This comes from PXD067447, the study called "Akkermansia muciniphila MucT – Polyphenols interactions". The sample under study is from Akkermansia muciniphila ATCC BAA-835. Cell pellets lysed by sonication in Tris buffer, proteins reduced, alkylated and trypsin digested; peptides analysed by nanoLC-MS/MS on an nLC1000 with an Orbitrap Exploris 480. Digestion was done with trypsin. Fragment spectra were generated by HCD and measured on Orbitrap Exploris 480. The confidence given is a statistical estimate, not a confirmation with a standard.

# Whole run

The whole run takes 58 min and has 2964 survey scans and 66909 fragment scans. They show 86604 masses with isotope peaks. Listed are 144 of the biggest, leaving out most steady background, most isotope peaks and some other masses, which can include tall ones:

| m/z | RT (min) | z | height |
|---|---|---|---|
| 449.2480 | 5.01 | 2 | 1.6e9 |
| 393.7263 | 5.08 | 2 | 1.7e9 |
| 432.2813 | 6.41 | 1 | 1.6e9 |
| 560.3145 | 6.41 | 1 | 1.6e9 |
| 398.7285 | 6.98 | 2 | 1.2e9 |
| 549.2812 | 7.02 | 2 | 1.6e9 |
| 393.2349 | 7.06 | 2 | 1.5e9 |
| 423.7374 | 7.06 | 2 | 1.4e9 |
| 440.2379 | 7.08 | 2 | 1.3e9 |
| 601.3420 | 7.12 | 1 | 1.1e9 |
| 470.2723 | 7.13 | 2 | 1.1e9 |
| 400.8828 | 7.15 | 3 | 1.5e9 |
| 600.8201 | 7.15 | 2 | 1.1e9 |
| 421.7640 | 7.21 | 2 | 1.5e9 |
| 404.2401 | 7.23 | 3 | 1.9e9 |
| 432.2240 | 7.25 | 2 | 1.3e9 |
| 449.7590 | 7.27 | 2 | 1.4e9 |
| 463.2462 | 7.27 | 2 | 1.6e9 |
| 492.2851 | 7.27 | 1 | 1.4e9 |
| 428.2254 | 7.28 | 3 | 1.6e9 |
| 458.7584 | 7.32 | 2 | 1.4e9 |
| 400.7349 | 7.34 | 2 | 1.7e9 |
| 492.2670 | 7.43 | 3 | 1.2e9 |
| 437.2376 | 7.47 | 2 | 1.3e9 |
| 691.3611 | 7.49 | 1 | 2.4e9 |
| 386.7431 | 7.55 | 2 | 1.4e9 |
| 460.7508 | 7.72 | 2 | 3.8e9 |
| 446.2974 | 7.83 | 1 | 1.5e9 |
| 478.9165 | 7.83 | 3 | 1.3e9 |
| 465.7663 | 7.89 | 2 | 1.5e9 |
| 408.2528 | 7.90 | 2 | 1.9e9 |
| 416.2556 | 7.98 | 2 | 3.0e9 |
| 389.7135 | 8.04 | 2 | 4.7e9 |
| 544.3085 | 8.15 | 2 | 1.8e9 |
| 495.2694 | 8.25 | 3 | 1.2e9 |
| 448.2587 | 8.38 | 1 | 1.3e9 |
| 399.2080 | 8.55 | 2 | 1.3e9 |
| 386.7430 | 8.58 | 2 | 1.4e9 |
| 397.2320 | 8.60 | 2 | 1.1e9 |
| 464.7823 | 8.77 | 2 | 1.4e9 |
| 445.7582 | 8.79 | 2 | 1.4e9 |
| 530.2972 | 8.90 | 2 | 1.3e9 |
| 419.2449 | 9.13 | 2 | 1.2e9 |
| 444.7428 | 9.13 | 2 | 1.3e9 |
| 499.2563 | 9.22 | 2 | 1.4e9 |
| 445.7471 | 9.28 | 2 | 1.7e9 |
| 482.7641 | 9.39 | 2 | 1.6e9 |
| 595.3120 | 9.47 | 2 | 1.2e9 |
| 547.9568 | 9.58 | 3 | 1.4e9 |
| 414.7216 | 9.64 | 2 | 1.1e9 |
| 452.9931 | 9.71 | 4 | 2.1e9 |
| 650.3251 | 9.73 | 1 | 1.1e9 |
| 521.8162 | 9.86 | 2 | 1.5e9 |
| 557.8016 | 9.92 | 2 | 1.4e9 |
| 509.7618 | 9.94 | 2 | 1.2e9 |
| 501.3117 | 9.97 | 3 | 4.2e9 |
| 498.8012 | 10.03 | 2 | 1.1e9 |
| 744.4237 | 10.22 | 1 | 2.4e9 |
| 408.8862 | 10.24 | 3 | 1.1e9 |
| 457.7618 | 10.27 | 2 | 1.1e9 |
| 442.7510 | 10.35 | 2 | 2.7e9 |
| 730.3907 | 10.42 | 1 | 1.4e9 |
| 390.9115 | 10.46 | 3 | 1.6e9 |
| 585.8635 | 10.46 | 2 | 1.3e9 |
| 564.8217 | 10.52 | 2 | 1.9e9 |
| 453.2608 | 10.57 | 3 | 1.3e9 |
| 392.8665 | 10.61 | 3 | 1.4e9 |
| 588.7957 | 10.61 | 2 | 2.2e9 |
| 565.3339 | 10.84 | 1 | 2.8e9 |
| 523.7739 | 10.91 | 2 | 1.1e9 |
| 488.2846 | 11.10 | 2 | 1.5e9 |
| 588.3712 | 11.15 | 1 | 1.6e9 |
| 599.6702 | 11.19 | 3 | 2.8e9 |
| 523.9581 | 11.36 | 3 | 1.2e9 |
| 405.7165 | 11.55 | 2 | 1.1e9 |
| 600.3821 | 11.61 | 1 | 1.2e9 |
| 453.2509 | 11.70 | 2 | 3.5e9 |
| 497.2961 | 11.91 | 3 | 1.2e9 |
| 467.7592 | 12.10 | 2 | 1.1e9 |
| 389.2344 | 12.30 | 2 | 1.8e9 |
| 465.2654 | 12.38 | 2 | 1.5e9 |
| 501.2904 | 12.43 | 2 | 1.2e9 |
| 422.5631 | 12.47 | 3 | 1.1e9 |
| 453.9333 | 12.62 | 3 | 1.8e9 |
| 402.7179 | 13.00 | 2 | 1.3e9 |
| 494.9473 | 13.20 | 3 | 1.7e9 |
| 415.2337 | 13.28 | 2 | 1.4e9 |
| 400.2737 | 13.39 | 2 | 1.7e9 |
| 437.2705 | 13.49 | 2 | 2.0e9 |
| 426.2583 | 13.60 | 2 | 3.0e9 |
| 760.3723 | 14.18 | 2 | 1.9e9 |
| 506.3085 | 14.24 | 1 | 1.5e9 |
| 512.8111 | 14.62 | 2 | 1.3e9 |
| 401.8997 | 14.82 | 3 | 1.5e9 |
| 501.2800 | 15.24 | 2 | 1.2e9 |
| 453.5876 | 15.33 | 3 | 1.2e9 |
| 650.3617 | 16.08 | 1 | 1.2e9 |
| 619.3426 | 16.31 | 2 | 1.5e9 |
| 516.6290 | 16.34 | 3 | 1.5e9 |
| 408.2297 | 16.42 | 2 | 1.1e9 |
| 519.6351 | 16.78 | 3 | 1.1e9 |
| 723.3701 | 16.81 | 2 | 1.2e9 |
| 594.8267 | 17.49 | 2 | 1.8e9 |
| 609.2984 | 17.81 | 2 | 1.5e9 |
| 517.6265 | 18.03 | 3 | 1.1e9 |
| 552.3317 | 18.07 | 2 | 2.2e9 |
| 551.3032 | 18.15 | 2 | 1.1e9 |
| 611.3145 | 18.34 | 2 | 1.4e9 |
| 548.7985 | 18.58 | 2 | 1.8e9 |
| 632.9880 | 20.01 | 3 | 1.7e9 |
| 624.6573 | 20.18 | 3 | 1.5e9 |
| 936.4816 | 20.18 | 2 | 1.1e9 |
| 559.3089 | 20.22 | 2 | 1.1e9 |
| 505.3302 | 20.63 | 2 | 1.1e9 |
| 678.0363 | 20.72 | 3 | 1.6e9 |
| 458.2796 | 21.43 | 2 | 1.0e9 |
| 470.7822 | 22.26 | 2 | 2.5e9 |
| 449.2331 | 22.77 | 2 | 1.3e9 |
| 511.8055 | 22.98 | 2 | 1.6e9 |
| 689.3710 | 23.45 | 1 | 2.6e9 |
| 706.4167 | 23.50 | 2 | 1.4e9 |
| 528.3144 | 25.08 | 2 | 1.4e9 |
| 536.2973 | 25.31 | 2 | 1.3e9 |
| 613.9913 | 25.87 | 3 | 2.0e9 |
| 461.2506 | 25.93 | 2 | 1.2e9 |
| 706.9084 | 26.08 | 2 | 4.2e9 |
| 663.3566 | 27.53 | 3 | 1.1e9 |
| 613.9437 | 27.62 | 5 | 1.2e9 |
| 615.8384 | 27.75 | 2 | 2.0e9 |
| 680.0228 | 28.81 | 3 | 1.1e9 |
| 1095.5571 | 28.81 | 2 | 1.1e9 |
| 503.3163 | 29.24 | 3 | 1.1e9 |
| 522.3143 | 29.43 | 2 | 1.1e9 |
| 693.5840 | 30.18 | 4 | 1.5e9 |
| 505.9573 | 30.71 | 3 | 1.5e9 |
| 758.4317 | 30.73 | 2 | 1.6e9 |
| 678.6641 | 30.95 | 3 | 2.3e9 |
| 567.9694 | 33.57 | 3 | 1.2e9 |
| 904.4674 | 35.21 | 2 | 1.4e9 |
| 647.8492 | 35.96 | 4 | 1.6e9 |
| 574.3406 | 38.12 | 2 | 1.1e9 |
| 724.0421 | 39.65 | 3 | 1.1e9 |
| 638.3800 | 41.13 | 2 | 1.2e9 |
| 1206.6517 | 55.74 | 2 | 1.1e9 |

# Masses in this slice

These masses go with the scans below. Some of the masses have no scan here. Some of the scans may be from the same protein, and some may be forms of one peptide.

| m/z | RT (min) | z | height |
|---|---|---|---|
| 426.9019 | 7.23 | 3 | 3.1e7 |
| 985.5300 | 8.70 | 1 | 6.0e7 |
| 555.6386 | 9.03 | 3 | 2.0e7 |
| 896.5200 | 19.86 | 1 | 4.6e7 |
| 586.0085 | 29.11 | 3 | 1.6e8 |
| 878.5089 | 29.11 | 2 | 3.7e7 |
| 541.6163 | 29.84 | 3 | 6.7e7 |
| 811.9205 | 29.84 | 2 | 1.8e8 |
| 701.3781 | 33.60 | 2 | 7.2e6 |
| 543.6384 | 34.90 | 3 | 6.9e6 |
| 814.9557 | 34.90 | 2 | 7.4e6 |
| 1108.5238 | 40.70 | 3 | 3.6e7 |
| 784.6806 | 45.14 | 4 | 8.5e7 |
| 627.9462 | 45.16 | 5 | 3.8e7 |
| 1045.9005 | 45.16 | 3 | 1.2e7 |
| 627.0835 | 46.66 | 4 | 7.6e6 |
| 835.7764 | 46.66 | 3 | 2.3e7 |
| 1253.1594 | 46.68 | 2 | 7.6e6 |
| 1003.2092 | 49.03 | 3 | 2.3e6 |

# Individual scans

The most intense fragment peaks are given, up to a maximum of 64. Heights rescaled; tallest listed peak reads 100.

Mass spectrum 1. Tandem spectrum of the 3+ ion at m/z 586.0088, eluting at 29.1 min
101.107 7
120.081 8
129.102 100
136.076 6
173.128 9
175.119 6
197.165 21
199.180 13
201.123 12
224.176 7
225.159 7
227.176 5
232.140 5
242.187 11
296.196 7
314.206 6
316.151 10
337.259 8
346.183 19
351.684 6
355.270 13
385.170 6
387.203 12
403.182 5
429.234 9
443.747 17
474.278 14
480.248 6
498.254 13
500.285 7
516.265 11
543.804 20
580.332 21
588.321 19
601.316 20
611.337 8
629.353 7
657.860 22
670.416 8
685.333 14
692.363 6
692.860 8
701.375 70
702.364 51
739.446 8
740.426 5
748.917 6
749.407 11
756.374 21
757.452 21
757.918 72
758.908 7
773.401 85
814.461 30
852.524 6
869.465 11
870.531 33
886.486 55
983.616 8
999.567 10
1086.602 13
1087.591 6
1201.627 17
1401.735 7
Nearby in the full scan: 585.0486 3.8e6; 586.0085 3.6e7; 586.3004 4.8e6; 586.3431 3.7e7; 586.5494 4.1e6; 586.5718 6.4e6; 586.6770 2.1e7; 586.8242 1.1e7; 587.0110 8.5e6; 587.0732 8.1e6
Proposed peptides:
  KLISLDSLLANNKNGR, near certain
Protein: Verru_Chthon cassette protein A (Amuc_0172, B2ULX2)
Fragment annotation:
101.107 7 a1
120.081 8 none
129.102 100 none
136.076 6 none
173.128 9 internal IS-CO
175.119 6 y1
197.165 21 none
199.180 13 internal LI-CO
201.123 12 internal IS
224.176 7 b2-H2O
225.159 7 b2-NH3
227.176 5 internal LI
232.140 5 y2
242.187 11 b2
296.196 7 internal LIS-H2O
314.206 6 internal LIS
316.151 10 internal SLD
337.259 8 b3-H2O
346.183 19 y3
351.684 6 y6++
355.270 13 b3
385.170 6 none
387.203 12 y7++
403.182 5 internal SLDS
429.234 9 internal ISLD
443.747 17 y8++
474.278 14 y4
480.248 6 none
498.254 13 none
500.285 7 y9++
516.265 11 none
543.804 20 y10++
580.332 21 parent-NH3+++
588.321 19 y5
601.316 20 y11++
611.337 8 none
629.353 7 none
657.860 22 y12++
670.416 8 b6
685.333 14 y6-NH3
692.363 6 none
692.860 8 y13-NH3++
701.375 70 y13++
702.364 51 y6
739.446 8 none
740.426 5 b7-NH3
748.917 6 y14-H2O++
749.407 11 y14-NH3++
756.374 21 y7-NH3
757.452 21 b7
757.918 72 y14++
758.908 7 none
773.401 85 y7
814.461 30 y15++
852.524 6 b8-H2O
869.465 11 y8-NH3
870.531 33 b8
886.486 55 y8
983.616 8 b9
999.567 10 y9
1086.602 13 y10
1087.591 6 none
1201.627 17 y11
1401.735 7 y13

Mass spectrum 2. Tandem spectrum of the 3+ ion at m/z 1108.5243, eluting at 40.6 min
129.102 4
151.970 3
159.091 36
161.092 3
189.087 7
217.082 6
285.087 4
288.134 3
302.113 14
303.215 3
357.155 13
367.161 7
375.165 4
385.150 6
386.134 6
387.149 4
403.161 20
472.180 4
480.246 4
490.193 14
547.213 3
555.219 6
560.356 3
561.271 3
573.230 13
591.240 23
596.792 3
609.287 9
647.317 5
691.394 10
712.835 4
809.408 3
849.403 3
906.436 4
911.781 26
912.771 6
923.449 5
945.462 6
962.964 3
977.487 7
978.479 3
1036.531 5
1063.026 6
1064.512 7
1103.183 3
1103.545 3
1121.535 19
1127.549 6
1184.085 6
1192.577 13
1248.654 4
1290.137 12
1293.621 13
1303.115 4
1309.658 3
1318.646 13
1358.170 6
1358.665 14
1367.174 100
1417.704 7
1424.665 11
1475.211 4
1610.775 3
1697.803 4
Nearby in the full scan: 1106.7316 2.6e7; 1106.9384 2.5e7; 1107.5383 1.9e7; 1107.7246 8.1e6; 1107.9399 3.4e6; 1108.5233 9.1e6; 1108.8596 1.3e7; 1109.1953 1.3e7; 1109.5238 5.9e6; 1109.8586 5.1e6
Proposed peptides:
  STWDTPGPDLESLNLSSVMTAGSGNDMSAVRK, near certain
Protein: Verru_Chthon cassette protein A (Amuc_0172, B2ULX2)
Fragment annotation:
129.102 4 y1-H2O
151.970 3 none
159.091 36 imm. W
161.092 3 a2
189.087 7 b2
217.082 6 internal DT
285.087 4 none
288.134 3 internal TW
302.113 14 internal WD
303.215 3 y2
357.155 13 b3-H2O
367.161 7 internal PGPD
375.165 4 b3
385.150 6 internal TWD-H2O
386.134 6 none
387.149 4 none
403.161 20 internal TWD
472.180 4 b4-H2O
480.246 4 y9-H2O++
490.193 14 b4
547.213 3 none
555.219 6 none
560.356 3 y5
561.271 3 y11++
573.230 13 b5-H2O
591.240 23 b5
596.792 3 y12++
609.287 9 internal PGPDLE
647.317 5 y13++
691.394 10 y6
712.835 4 y14++
809.408 3 none
849.403 3 y17++
906.436 4 none
911.781 26 none
912.771 6 none
923.449 5 none
945.462 6 none
962.964 3 y19++
977.487 7 y9
978.479 3 none
1036.531 5 none
1063.026 6 y21++
1064.512 7 y10
1103.183 3 none
1103.545 3 y11-H2O
1121.535 19 y11
1127.549 6 y22++
1184.085 6 y23++
1192.577 13 y12
1248.654 4 none
1290.137 12 y25++
1293.621 13 y13
1303.115 4 none
1309.658 3 none
1318.646 13 y26++
1358.170 6 y27-H2O++
1358.665 14 y27-NH3++
1367.174 100 y27++
1417.704 7 y28++
1424.665 11 y14
1475.211 4 y29++
1610.775 3 y16
1697.803 4 y17

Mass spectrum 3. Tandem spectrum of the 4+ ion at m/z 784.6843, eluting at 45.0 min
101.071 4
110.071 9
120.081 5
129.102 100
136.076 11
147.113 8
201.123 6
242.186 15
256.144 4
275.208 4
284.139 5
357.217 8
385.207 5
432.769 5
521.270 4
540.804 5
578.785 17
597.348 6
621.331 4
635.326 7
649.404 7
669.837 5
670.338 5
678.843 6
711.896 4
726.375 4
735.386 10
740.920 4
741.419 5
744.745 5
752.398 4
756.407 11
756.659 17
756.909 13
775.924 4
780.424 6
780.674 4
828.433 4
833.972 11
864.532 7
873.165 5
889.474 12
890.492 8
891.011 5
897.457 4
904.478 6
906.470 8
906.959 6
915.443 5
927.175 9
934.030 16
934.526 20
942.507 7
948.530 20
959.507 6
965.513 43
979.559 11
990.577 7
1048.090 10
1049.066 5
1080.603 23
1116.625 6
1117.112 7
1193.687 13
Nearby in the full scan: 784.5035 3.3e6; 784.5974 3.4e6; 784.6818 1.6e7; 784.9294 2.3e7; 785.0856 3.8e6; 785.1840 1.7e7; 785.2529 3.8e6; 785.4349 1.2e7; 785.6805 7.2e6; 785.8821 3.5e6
Proposed peptides:
  LKDLGDVYHDISLVSSSLLTDSKFGGLKK, very likely
Protein: Verru_Chthon cassette protein A (Amuc_0172, B2ULX2)
Fragment annotation:
101.071 4 none
110.071 9 imm. H
120.081 5 imm. F
129.102 100 y1-H2O
136.076 11 imm. Y
147.113 8 y1
201.123 6 internal IS
242.186 15 b2
256.144 4 none
275.208 4 y2
284.139 5 none
357.217 8 b3
385.207 5 internal LGDV
432.769 5 y8++
521.270 4 b9++
540.804 5 y10++
578.785 17 b10++
597.348 6 y11++
621.331 4 none
635.326 7 b11++
649.404 7 y6
669.837 5 b12-H2O++
670.338 5 b12-H2O++ 13C
678.843 6 b12++
711.896 4 none
726.375 4 b13-H2O++
735.386 10 b13++
740.920 4 y14++
741.419 5 b7
744.745 5 y21+++
752.398 4 none
756.407 11 y28++++
756.659 17 y28++++ 13C
756.909 13 y28++++ 13C2
775.924 4 none
780.424 6 parent-NH3++++
780.674 4 parent-NH3++++ 13C
828.433 4 b15++
833.972 11 y16++
864.532 7 y8
873.165 5 none
889.474 12 y25+++
890.492 8 none
891.011 5 none
897.457 4 none
904.478 6 b8
906.470 8 b17-H2O++
906.959 6 b17-NH3++
915.443 5 none
927.175 9 y26+++
934.030 16 y18++
934.526 20 y18++ 13C
942.507 7 none
948.530 20 none
959.507 6 none
965.513 43 y27+++
979.559 11 y9
990.577 7 y19++
1048.090 10 y20++
1049.066 5 none
1080.603 23 y10
1116.625 6 y21++
1117.112 7 none
1193.687 13 y11

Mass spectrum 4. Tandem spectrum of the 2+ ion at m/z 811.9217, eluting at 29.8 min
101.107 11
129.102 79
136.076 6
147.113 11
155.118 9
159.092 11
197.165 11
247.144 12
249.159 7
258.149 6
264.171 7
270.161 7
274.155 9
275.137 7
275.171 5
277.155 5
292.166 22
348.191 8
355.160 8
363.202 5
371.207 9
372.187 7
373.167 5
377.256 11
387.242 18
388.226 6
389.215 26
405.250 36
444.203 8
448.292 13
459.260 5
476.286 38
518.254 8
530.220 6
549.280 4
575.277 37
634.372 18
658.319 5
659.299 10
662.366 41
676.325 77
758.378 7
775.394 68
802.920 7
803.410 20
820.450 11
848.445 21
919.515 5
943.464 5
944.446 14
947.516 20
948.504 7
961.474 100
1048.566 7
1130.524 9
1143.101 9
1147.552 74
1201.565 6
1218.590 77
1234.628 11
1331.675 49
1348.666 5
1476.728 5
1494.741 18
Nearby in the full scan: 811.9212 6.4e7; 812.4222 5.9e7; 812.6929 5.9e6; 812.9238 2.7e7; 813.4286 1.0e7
Proposed peptides:
  KYIAWWVTGENQK, near certain
Protein: Verru_Chthon cassette protein A (Amuc_0172, B2ULX2)
Fragment annotation:
101.107 11 a1
129.102 79 y1-H2O
136.076 6 imm. Y
147.113 11 y1
155.118 9 none
159.092 11 imm. W
197.165 11 none
247.144 12 none
249.159 7 internal YI-CO
258.149 6 none
264.171 7 a2
270.161 7 none
274.155 9 b2-H2O
275.137 7 b2-NH3
275.171 5 y2
277.155 5 internal YI
292.166 22 b2
348.191 8 internal YIA
355.160 8 none
363.202 5 none
371.207 9 internal IAW
372.187 7 y3-NH3
373.167 5 internal WW
377.256 11 a3
387.242 18 b3-H2O
388.226 6 b3-NH3
389.215 26 y3
405.250 36 b3
444.203 8 internal AWW
448.292 13 a4
459.260 5 b4-NH3
476.286 38 b4
518.254 8 y4
530.220 6 none
549.280 4 none
575.277 37 y5
634.372 18 a5
658.319 5 y6-H2O
659.299 10 y6-NH3
662.366 41 b5
676.325 77 y6
758.378 7 none
775.394 68 y7
802.920 7 parent-H2O++
803.410 20 parent-NH3++
820.450 11 a6
848.445 21 b6
919.515 5 a7
943.464 5 y8-H2O
944.446 14 y8-NH3
947.516 20 b7
948.504 7 none
961.474 100 y8
1048.566 7 b8
1130.524 9 y9-NH3
1143.101 9 none
1147.552 74 y9
1201.565 6 y10-NH3
1218.590 77 y10
1234.628 11 b10
1331.675 49 y11
1348.666 5 b11
1476.728 5 b12
1494.741 18 y12

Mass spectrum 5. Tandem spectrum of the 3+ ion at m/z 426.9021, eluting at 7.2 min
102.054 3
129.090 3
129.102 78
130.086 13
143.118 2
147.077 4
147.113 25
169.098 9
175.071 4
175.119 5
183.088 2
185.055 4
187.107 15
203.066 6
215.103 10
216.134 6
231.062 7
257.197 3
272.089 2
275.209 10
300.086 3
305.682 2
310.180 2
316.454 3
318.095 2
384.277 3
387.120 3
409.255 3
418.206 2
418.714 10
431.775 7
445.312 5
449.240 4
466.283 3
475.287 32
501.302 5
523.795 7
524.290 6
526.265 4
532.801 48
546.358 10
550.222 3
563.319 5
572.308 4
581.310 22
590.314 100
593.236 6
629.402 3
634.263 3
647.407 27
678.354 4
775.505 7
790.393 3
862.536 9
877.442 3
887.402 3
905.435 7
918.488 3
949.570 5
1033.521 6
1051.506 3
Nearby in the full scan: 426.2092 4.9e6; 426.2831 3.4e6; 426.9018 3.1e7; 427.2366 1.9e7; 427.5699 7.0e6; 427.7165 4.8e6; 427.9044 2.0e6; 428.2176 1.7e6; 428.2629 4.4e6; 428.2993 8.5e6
Proposed peptides:
  VDDSSKTTGLKK, near certain
Protein: Verru_Chthon cassette protein A (Amuc_0172, B2ULX2)
Fragment annotation:
102.054 3 none
129.090 3 none
129.102 78 y1-H2O
130.086 13 y1-NH3
143.118 2 none
147.077 4 internal SS-CO
147.113 25 y1
169.098 9 none
175.071 4 internal SS
175.119 5 none
183.088 2 none
185.055 4 internal DS-H2O
187.107 15 a2
203.066 6 internal DS
215.103 10 b2
216.134 6 internal SK
231.062 7 internal DD
257.197 3 y2-H2O
272.089 2 none
275.209 10 y2
300.086 3 none
305.682 2 none
310.180 2 none
316.454 3 none
318.095 2 internal DDS
384.277 3 none
387.120 3 none
409.255 3 none
418.206 2 none
418.714 10 none
431.775 7 y8++
445.312 5 y4
449.240 4 none
466.283 3 y9-H2O++
475.287 32 y9++
501.302 5 none
523.795 7 y10-H2O++
524.290 6 y10-NH3++
526.265 4 none
532.801 48 y10++
546.358 10 y5
550.222 3 none
563.319 5 none
572.308 4 none
581.310 22 y11-H2O++
590.314 100 y11++
593.236 6 none
629.402 3 y6-H2O
634.263 3 none
647.407 27 y6
678.354 4 none
775.505 7 y7
790.393 3 none
862.536 9 y8
877.442 3 none
887.402 3 none
905.435 7 none
918.488 3 none
949.570 5 y9
1033.521 6 none
1051.506 3 none

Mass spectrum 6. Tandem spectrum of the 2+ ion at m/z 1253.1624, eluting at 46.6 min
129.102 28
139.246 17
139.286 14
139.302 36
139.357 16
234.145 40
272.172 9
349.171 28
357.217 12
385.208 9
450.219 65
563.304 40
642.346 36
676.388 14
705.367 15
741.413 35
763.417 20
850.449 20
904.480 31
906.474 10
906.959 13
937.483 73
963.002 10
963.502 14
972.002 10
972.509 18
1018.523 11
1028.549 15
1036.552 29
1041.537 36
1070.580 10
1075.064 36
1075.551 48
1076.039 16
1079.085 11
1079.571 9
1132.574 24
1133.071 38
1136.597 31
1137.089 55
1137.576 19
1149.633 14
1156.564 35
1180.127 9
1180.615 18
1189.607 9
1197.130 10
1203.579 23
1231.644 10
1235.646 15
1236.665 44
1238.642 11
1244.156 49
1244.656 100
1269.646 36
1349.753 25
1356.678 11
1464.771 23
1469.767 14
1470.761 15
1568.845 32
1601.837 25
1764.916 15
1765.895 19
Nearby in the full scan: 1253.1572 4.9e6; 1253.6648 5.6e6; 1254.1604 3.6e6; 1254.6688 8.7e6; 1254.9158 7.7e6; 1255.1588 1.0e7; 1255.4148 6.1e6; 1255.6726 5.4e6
Relative to scan 3, this peptide measures about 630.40 Da lighter. The peaks in common include that scan's b3, b7 and b8. Shifted by that mass: that scan's y9 to 349.171 (y3 here).
Proposed peptides:
  LKDLGDVYHDISLVSSSLLTDSK, near certain
Protein: Verru_Chthon cassette protein A (Amuc_0172, B2ULX2)
Fragment annotation:
129.102 28 y1-H2O
139.246 17 none
139.286 14 none
139.302 36 none
139.357 16 none
234.145 40 y2
272.172 9 none
349.171 28 y3
357.217 12 b3
385.208 9 internal LGDV
450.219 65 y4
563.304 40 y5
642.346 36 b6
676.388 14 y6
705.367 15 none
741.413 35 b7
763.417 20 y7
850.449 20 y8
904.480 31 b8
906.474 10 b17-H2O++
906.959 13 b17-NH3++
937.483 73 y9
963.002 10 b18-H2O++
963.502 14 b18-NH3++
972.002 10 b18++
972.509 18 b18++ 13C
1018.523 11 y19++
1028.549 15 b19++
1036.552 29 y10
1041.537 36 b9
1070.580 10 b20-NH3++
1075.064 36 y20++
1075.551 48 none
1076.039 16 none
1079.085 11 b20++
1079.571 9 none
1132.574 24 y21++
1133.071 38 y21++ 13C
1136.597 31 b21++
1137.089 55 b21++ 13C
1137.576 19 none
1149.633 14 y11
1156.564 35 b10
1180.127 9 none
1180.615 18 none
1189.607 9 none
1197.130 10 none
1203.579 23 none
1231.644 10 none
1235.646 15 none
1236.665 44 y12
1238.642 11 none
1244.156 49 parent-H2O++
1244.656 100 parent-NH3++
1269.646 36 b11
1349.753 25 y13
1356.678 11 b12
1464.771 23 y14
1469.767 14 b13
1470.761 15 b13 13C
1568.845 32 b14
1601.837 25 y15
1764.916 15 y16
1765.895 19 none

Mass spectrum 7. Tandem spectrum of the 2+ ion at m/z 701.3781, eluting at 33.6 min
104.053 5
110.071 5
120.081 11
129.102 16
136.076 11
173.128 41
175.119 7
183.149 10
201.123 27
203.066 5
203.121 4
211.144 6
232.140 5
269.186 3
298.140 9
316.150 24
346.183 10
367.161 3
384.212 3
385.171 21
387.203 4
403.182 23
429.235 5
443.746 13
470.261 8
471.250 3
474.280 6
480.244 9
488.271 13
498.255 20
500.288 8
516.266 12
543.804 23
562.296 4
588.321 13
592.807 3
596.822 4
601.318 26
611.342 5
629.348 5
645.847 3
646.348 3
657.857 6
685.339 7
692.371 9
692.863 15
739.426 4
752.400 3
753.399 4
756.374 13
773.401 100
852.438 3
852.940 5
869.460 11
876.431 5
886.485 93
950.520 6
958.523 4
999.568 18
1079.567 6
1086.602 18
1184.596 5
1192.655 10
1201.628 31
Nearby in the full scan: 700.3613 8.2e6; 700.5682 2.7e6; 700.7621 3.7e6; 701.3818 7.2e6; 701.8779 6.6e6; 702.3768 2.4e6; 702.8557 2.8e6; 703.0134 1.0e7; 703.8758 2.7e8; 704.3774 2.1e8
Relative to scan 1, this peptide measures about 354.26 Da lighter. Recurring here: that scan's y8++, y9, y9++, y10, y10++, y11, y11++ and y12++. Moved by the same mass: that scan's b6 to 316.150 (b3 here), b7 to 403.182 (b4 here), b8 to 516.266 (b5 here), b9 to 629.348 (b6 here).
Proposed peptides:
  SLDSLLANNKNGR, near certain
Protein: Verru_Chthon cassette protein A (Amuc_0172, B2ULX2)
Fragment annotation:
104.053 5 none
110.071 5 none
120.081 11 none
129.102 16 none
136.076 11 none
173.128 41 a2
175.119 7 y1
183.149 10 none
201.123 27 b2
203.066 5 internal DS
203.121 4 none
211.144 6 none
232.140 5 y2
269.186 3 none
298.140 9 b3-H2O
316.150 24 b3
346.183 10 y3
367.161 3 none
384.212 3 none
385.171 21 b4-H2O
387.203 4 y7++
403.182 23 b4
429.235 5 internal LDSL
443.746 13 y8++
470.261 8 none
471.250 3 none
474.280 6 y4
480.244 9 none
488.271 13 a5
498.255 20 b5-H2O
500.288 8 y9++
516.266 12 b5
543.804 23 y10++
562.296 4 none
588.321 13 y5
592.807 3 y11-NH3++
596.822 4 none
601.318 26 y11++
611.342 5 b6-H2O
629.348 5 b6
645.847 3 none
646.348 3 none
657.857 6 y12++
685.339 7 y6-NH3
692.371 9 parent-H2O++
692.863 15 parent-NH3++
739.426 4 none
752.400 3 none
753.399 4 none
756.374 13 y7-NH3
773.401 100 y7
852.438 3 none
852.940 5 none
869.460 11 y8-NH3
876.431 5 none
886.485 93 y8
950.520 6 none
958.523 4 none
999.568 18 y9
1079.567 6 none
1086.602 18 y10
1184.596 5 y11-NH3
1192.655 10 none
1201.628 31 y11

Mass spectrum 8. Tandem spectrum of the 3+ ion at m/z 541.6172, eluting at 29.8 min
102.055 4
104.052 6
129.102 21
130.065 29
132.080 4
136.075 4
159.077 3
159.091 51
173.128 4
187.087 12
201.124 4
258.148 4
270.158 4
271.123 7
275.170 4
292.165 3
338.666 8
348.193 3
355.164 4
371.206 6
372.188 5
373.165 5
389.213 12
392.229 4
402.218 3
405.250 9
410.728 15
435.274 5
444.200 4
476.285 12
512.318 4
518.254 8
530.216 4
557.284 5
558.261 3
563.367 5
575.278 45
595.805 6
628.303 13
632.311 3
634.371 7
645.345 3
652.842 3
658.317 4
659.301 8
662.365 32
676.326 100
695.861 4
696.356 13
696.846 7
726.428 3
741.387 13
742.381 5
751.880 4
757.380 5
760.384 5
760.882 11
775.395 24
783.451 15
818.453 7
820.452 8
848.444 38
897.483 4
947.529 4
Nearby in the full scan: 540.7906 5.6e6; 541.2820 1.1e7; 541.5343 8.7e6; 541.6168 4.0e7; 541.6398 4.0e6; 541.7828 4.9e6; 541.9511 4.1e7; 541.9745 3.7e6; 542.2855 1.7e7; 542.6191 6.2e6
The same neutral mass as scan 4, in a different charge state and at about the same time. Recurring here: scan 4's b5, b6, y2, y3, y4, y5, y6 and y7.
Proposed peptides:
  KYIAWWVTGENQK, near certain
Protein: Verru_Chthon cassette protein A (Amuc_0172, B2ULX2)
Fragment annotation:
102.055 4 imm. E
104.052 6 none
129.102 21 y1-H2O
130.065 29 none
132.080 4 none
136.075 4 imm. Y
159.077 3 internal TG
159.091 51 imm. W
173.128 4 internal VT-CO
187.087 12 none
201.124 4 internal VT
258.148 4 none
270.158 4 none
271.123 7 none
275.170 4 y2
292.165 3 b2
338.666 8 y6++
348.193 3 internal YIA
355.164 4 none
371.206 6 y3-H2O
372.188 5 y3-NH3
373.165 5 internal WW
389.213 12 y3
392.229 4 none
402.218 3 none
405.250 9 b3
410.728 15 none
435.274 5 none
444.200 4 internal AWW
476.285 12 b4
512.318 4 none
518.254 8 y4
530.216 4 none
557.284 5 internal IAWW
558.261 3 none
563.367 5 none
575.278 45 y5
595.805 6 none
628.303 13 none
632.311 3 none
634.371 7 a5
645.345 3 b5-NH3
652.842 3 none
658.317 4 y6-H2O
659.301 8 y6-NH3
662.365 32 b5
676.326 100 y6
695.861 4 none
696.356 13 none
696.846 7 none
726.428 3 none
741.387 13 none
742.381 5 none
751.880 4 none
757.380 5 y7-H2O
760.384 5 none
760.882 11 none
775.395 24 y7
783.451 15 none
818.453 7 none
820.452 8 a6
848.444 38 b6
897.483 4 none
947.529 4 none
Looks chimeric with: NRLDELVGYKFIR (3+), giving 435.274 is y3, 563.367 is y4, 628.303 is b5, 726.428 is y5, 741.387 is b6, 783.451 is y6, 897.483 is b8

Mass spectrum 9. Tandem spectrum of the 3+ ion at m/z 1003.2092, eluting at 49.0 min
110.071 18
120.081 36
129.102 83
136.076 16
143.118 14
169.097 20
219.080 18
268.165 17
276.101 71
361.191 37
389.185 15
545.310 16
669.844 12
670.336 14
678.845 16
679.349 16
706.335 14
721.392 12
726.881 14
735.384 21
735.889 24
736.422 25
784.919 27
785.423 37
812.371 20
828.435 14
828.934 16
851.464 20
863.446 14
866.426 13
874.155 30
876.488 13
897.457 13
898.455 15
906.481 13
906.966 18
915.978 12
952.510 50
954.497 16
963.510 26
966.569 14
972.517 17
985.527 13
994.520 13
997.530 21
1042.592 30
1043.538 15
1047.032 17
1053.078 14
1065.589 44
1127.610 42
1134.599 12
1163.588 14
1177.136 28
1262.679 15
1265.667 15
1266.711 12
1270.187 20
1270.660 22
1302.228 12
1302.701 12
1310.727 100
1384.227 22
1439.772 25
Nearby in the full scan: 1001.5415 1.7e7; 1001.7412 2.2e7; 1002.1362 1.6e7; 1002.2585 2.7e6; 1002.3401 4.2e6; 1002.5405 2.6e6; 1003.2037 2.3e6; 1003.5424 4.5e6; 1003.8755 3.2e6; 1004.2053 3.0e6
Compared with scan 3, the neutral mass is about 128.10 Da lighter. Recurring here: scan 3's b12++, b13++ and b15++. Shifted by that mass: that scan's y9 to 851.464 (y8 here), y10 to 952.510 (y9 here), y11 to 1065.589 (y10 here).
Proposed peptides:
  LKDLGDVYHDISLVSSSLLTDSKFGGLK, very likely
Protein: Verru_Chthon cassette protein A (Amuc_0172, B2ULX2)
Fragment annotation:
110.071 18 imm. H
120.081 36 imm. F
129.102 83 y1-H2O
136.076 16 imm. Y
143.118 14 none
169.097 20 none
219.080 18 none
268.165 17 none
276.101 71 none
361.191 37 none
389.185 15 none
545.310 16 none
669.844 12 b12-H2O++
670.336 14 b12-NH3++
678.845 16 b12++
679.349 16 b12++ 13C
706.335 14 none
721.392 12 none
726.881 14 none
735.384 21 b13++
735.889 24 b13++ 13C
736.422 25 none
784.919 27 b14++
785.423 37 b14++ 13C
812.371 20 none
828.435 14 b15++
828.934 16 b15++ 13C
851.464 20 y8
863.446 14 b16-NH3++
866.426 13 none
874.155 30 none
876.488 13 none
897.457 13 none
898.455 15 none
906.481 13 none
906.966 18 none
915.978 12 none
952.510 50 y9
954.497 16 none
963.510 26 none
966.569 14 none
972.517 17 none
985.527 13 none
994.520 13 none
997.530 21 parent-NH3+++
1042.592 30 none
1043.538 15 none
1047.032 17 none
1053.078 14 none
1065.589 44 y10
1127.610 42 none
1134.599 12 none
1163.588 14 none
1177.136 28 none
1262.679 15 none
1265.667 15 none
1266.711 12 none
1270.187 20 none
1270.660 22 none
1302.228 12 none
1302.701 12 none
1310.727 100 none
1384.227 22 none
1439.772 25 y14
Looks chimeric with: SMGIPAVVGLDQALLKVESHSPAILDGYK (3+), giving 219.080 is b2, 276.101 is b3, 389.185 is b4, 876.488 is y8, 963.510 is y9

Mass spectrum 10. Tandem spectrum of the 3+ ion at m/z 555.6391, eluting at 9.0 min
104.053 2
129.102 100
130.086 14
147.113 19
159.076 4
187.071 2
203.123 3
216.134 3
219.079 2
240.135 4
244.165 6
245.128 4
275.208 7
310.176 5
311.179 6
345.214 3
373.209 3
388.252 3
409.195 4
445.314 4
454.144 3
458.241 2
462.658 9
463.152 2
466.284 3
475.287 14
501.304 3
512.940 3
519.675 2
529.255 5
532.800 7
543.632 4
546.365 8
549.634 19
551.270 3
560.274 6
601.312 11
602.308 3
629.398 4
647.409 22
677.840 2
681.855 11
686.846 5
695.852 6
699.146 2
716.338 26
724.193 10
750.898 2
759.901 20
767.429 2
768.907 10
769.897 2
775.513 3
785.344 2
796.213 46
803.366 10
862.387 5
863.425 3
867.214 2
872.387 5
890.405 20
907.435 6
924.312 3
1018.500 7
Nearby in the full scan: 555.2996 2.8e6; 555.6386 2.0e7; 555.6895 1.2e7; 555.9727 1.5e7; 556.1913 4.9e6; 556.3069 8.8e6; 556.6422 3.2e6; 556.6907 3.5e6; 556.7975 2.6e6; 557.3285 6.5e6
Compared with scan 5, this peptide measures about 386.21 Da heavier. Shared peaks include scan 5's y1, y2, y4, y5, y6, y9++ and y10++. Moved by the same mass: scan 5's b2 to 601.312 (b5 here).
Proposed peptides:
  MVRVDDSSKTTGLKK, near certain
Protein: Verru_Chthon cassette protein A (Amuc_0172, B2ULX2)
Fragment annotation:
104.053 2 imm. M
129.102 100 y1-H2O
130.086 14 y1-NH3
147.113 19 y1
159.076 4 internal TG
187.071 2 none
203.123 3 a2
216.134 3 internal SK
219.079 2 none
240.135 4 none
244.165 6 none
245.128 4 none
275.208 7 y2
310.176 5 none
311.179 6 none
345.214 3 none
373.209 3 internal TTGL
388.252 3 y7++
409.195 4 none
445.314 4 y4
454.144 3 none
458.241 2 none
462.658 9 none
463.152 2 none
466.284 3 y9-H2O++
475.287 14 y9++
501.304 3 none
512.940 3 none
519.675 2 none
529.255 5 none
532.800 7 y10++
543.632 4 none
546.365 8 y5
549.634 19 parent-H2O+++
551.270 3 b10-H2O++
560.274 6 b10++
601.312 11 b5
602.308 3 none
629.398 4 y6-H2O
647.409 22 y6
677.840 2 none
681.855 11 none
686.846 5 b13-H2O++
695.852 6 b13++
699.146 2 none
716.338 26 b6
724.193 10 none
750.898 2 b14-H2O++
759.901 20 b14++
767.429 2 y14++
768.907 10 none
769.897 2 none
775.513 3 none
785.344 2 none
796.213 46 none
803.366 10 b7
862.387 5 none
863.425 3 none
867.214 2 none
872.387 5 b8-H2O
890.405 20 b8
907.435 6 none
924.312 3 none
1018.500 7 b9

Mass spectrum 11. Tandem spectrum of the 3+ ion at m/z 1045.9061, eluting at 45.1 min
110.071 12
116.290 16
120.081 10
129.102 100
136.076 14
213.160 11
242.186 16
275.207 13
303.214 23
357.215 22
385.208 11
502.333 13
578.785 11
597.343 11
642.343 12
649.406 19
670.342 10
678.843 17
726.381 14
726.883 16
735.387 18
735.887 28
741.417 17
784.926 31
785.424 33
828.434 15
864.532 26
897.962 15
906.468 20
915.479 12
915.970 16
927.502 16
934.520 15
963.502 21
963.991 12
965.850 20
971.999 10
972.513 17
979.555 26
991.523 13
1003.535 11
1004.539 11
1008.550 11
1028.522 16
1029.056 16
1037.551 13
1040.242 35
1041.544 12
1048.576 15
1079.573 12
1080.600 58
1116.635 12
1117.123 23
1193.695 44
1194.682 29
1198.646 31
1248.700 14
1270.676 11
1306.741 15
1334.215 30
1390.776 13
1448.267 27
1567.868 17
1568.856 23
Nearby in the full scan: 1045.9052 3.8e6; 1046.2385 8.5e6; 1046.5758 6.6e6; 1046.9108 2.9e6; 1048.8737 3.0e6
The same neutral mass as scan 3, at another charge and at about the same time. The peaks in common include that scan's y2, y6, y8, y9, y10, y11, y11++ and y21++.
Proposed peptides:
  LKDLGDVYHDISLVSSSLLTDSKFGGLKK, near certain
Protein: Verru_Chthon cassette protein A (Amuc_0172, B2ULX2)
Fragment annotation:
110.071 12 imm. H
116.290 16 none
120.081 10 imm. F
129.102 100 y1-H2O
136.076 14 imm. Y
213.160 11 internal LV
242.186 16 b2
275.207 13 y2
303.214 23 none
357.215 22 b3
385.208 11 internal LGDV
502.333 13 y5
578.785 11 b10++
597.343 11 y11++
642.343 12 b6
649.406 19 y6
670.342 10 b12-NH3++
678.843 17 b12++
726.381 14 b13-H2O++
726.883 16 b13-NH3++
735.387 18 b13++
735.887 28 b13++ 13C
741.417 17 b7
784.926 31 b14++
785.424 33 b14++ 13C
828.434 15 b15++
864.532 26 y8
897.962 15 none
906.468 20 b17-H2O++
915.479 12 b17++
915.970 16 none
927.502 16 none
934.520 15 none
963.502 21 b18-NH3++
963.991 12 none
965.850 20 none
971.999 10 b18++
972.513 17 none
979.555 26 y9
991.523 13 none
1003.535 11 none
1004.539 11 none
1008.550 11 none
1028.522 16 none
1029.056 16 none
1037.551 13 none
1040.242 35 parent-NH3+++
1041.544 12 b9
1048.576 15 none
1079.573 12 none
1080.600 58 y10
1116.635 12 y21++
1117.123 23 none
1193.695 44 y11
1194.682 29 none
1198.646 31 none
1248.700 14 none
1270.676 11 none
1306.741 15 none
1334.215 30 none
1390.776 13 none
1448.267 27 none
1567.868 17 y15
1568.856 23 b14

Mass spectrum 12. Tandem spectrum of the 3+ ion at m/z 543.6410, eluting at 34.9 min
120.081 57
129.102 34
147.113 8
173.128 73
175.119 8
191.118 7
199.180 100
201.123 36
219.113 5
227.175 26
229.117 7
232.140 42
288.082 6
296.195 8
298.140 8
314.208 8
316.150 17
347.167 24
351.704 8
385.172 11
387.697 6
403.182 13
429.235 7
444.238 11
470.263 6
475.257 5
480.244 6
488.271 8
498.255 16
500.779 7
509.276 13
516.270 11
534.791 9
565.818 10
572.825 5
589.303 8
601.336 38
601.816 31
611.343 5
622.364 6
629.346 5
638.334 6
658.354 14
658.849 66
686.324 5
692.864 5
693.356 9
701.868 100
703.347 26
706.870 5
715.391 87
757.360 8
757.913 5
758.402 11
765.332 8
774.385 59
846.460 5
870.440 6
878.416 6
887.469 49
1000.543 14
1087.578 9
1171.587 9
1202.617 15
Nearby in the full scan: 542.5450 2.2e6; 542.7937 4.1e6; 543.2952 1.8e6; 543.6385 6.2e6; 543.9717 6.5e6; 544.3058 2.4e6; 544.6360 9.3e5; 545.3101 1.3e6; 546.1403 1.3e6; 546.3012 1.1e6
Compared with scan 1, this peptide measures about 127.10 Da lighter. Shared peaks include that scan's y1 and y2. Shifted by that mass: scan 1's y4 to 347.167 (y3 here).
Proposed peptides:
  LISLDSLLANNKN(deam)GR, near certain
Protein: Verru_Chthon cassette protein A (Amuc_0172, B2ULX2)
Fragment annotation:
120.081 57 none
129.102 34 none
147.113 8 none
173.128 73 internal IS-CO
175.119 8 y1
191.118 7 none
199.180 100 a2
201.123 36 internal IS
219.113 5 none
227.175 26 b2
229.117 7 internal LD
232.140 42 y2
288.082 6 none
296.195 8 b3-H2O
298.140 8 internal SLD-H2O
314.208 8 b3
316.150 17 internal SLD
347.167 24 y3
351.704 8 none
385.172 11 none
387.697 6 y7++
403.182 13 internal SLDS
429.235 7 internal ISLD
444.238 11 y8++
470.263 6 none
475.257 5 y4
480.244 6 none
488.271 8 none
498.255 16 none
500.779 7 y9++
509.276 13 none
516.270 11 none
534.791 9 none
565.818 10 none
572.825 5 none
589.303 8 y5
601.336 38 none
601.816 31 y11++
611.343 5 b6-H2O
622.364 6 none
629.346 5 b6
638.334 6 none
658.354 14 y12++
658.849 66 none
686.324 5 y6-NH3
692.864 5 y13-H2O++
693.356 9 y13-NH3++
701.868 100 y13++
703.347 26 y6
706.870 5 none
715.391 87 none
757.360 8 y7-NH3
757.913 5 none
758.402 11 y14++
765.332 8 none
774.385 59 y7
846.460 5 none
870.440 6 y8-NH3
878.416 6 none
887.469 49 y8
1000.543 14 y9
1087.578 9 y10
1171.587 9 none
1202.617 15 y11

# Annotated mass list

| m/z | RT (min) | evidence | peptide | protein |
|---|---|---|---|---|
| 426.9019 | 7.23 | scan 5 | VDDSSKTTGLKK | Verru_Chthon cassette protein A (B2ULX2) |
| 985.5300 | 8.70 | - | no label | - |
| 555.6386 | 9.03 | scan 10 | MVRVDDSSKTTGLKK | Verru_Chthon cassette protein A (B2ULX2) |
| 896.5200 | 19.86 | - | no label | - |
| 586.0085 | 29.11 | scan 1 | KLISLDSLLANNKNGR | Verru_Chthon cassette protein A (B2ULX2) |
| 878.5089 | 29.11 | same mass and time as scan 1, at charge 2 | KLISLDSLLANNKNGR | Verru_Chthon cassette protein A (B2ULX2) |
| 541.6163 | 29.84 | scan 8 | KYIAWWVTGENQK | Verru_Chthon cassette protein A (B2ULX2) |
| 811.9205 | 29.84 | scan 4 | KYIAWWVTGENQK | Verru_Chthon cassette protein A (B2ULX2) |
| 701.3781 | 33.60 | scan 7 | SLDSLLANNKNGR | Verru_Chthon cassette protein A (B2ULX2) |
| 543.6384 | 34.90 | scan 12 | LISLDSLLANNKN(deam)GR | Verru_Chthon cassette protein A (B2ULX2) |
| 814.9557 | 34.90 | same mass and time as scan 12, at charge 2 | LISLDSLLANNKN(deam)GR | Verru_Chthon cassette protein A (B2ULX2) |
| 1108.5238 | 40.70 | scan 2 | STWDTPGPDLESLNLSSVMTAGSGNDMSAVRK | Verru_Chthon cassette protein A (B2ULX2) |
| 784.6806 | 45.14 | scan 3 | LKDLGDVYHDISLVSSSLLTDSKFGGLKK | Verru_Chthon cassette protein A (B2ULX2) |
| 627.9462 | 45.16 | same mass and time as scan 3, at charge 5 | LKDLGDVYHDISLVSSSLLTDSKFGGLKK | Verru_Chthon cassette protein A (B2ULX2) |
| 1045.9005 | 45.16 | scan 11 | LKDLGDVYHDISLVSSSLLTDSKFGGLKK | Verru_Chthon cassette protein A (B2ULX2) |
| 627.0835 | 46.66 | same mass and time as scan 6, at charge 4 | LKDLGDVYHDISLVSSSLLTDSK | Verru_Chthon cassette protein A (B2ULX2) |
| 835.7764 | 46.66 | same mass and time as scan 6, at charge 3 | LKDLGDVYHDISLVSSSLLTDSK | Verru_Chthon cassette protein A (B2ULX2) |
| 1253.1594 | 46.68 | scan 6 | LKDLGDVYHDISLVSSSLLTDSK | Verru_Chthon cassette protein A (B2ULX2) |
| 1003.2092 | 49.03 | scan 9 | LKDLGDVYHDISLVSSSLLTDSKFGGLK | Verru_Chthon cassette protein A (B2ULX2) |

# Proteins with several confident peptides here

- Scans 1, 2, 3, 4, 5, 6, 7, 8, 9, 10, 11 and 12: 10 peptides of Verru_Chthon cassette protein A (Amuc_0172, B2ULX2). These scans cover residues 196-210, 216-228 and 250-325 of its 1299 residues.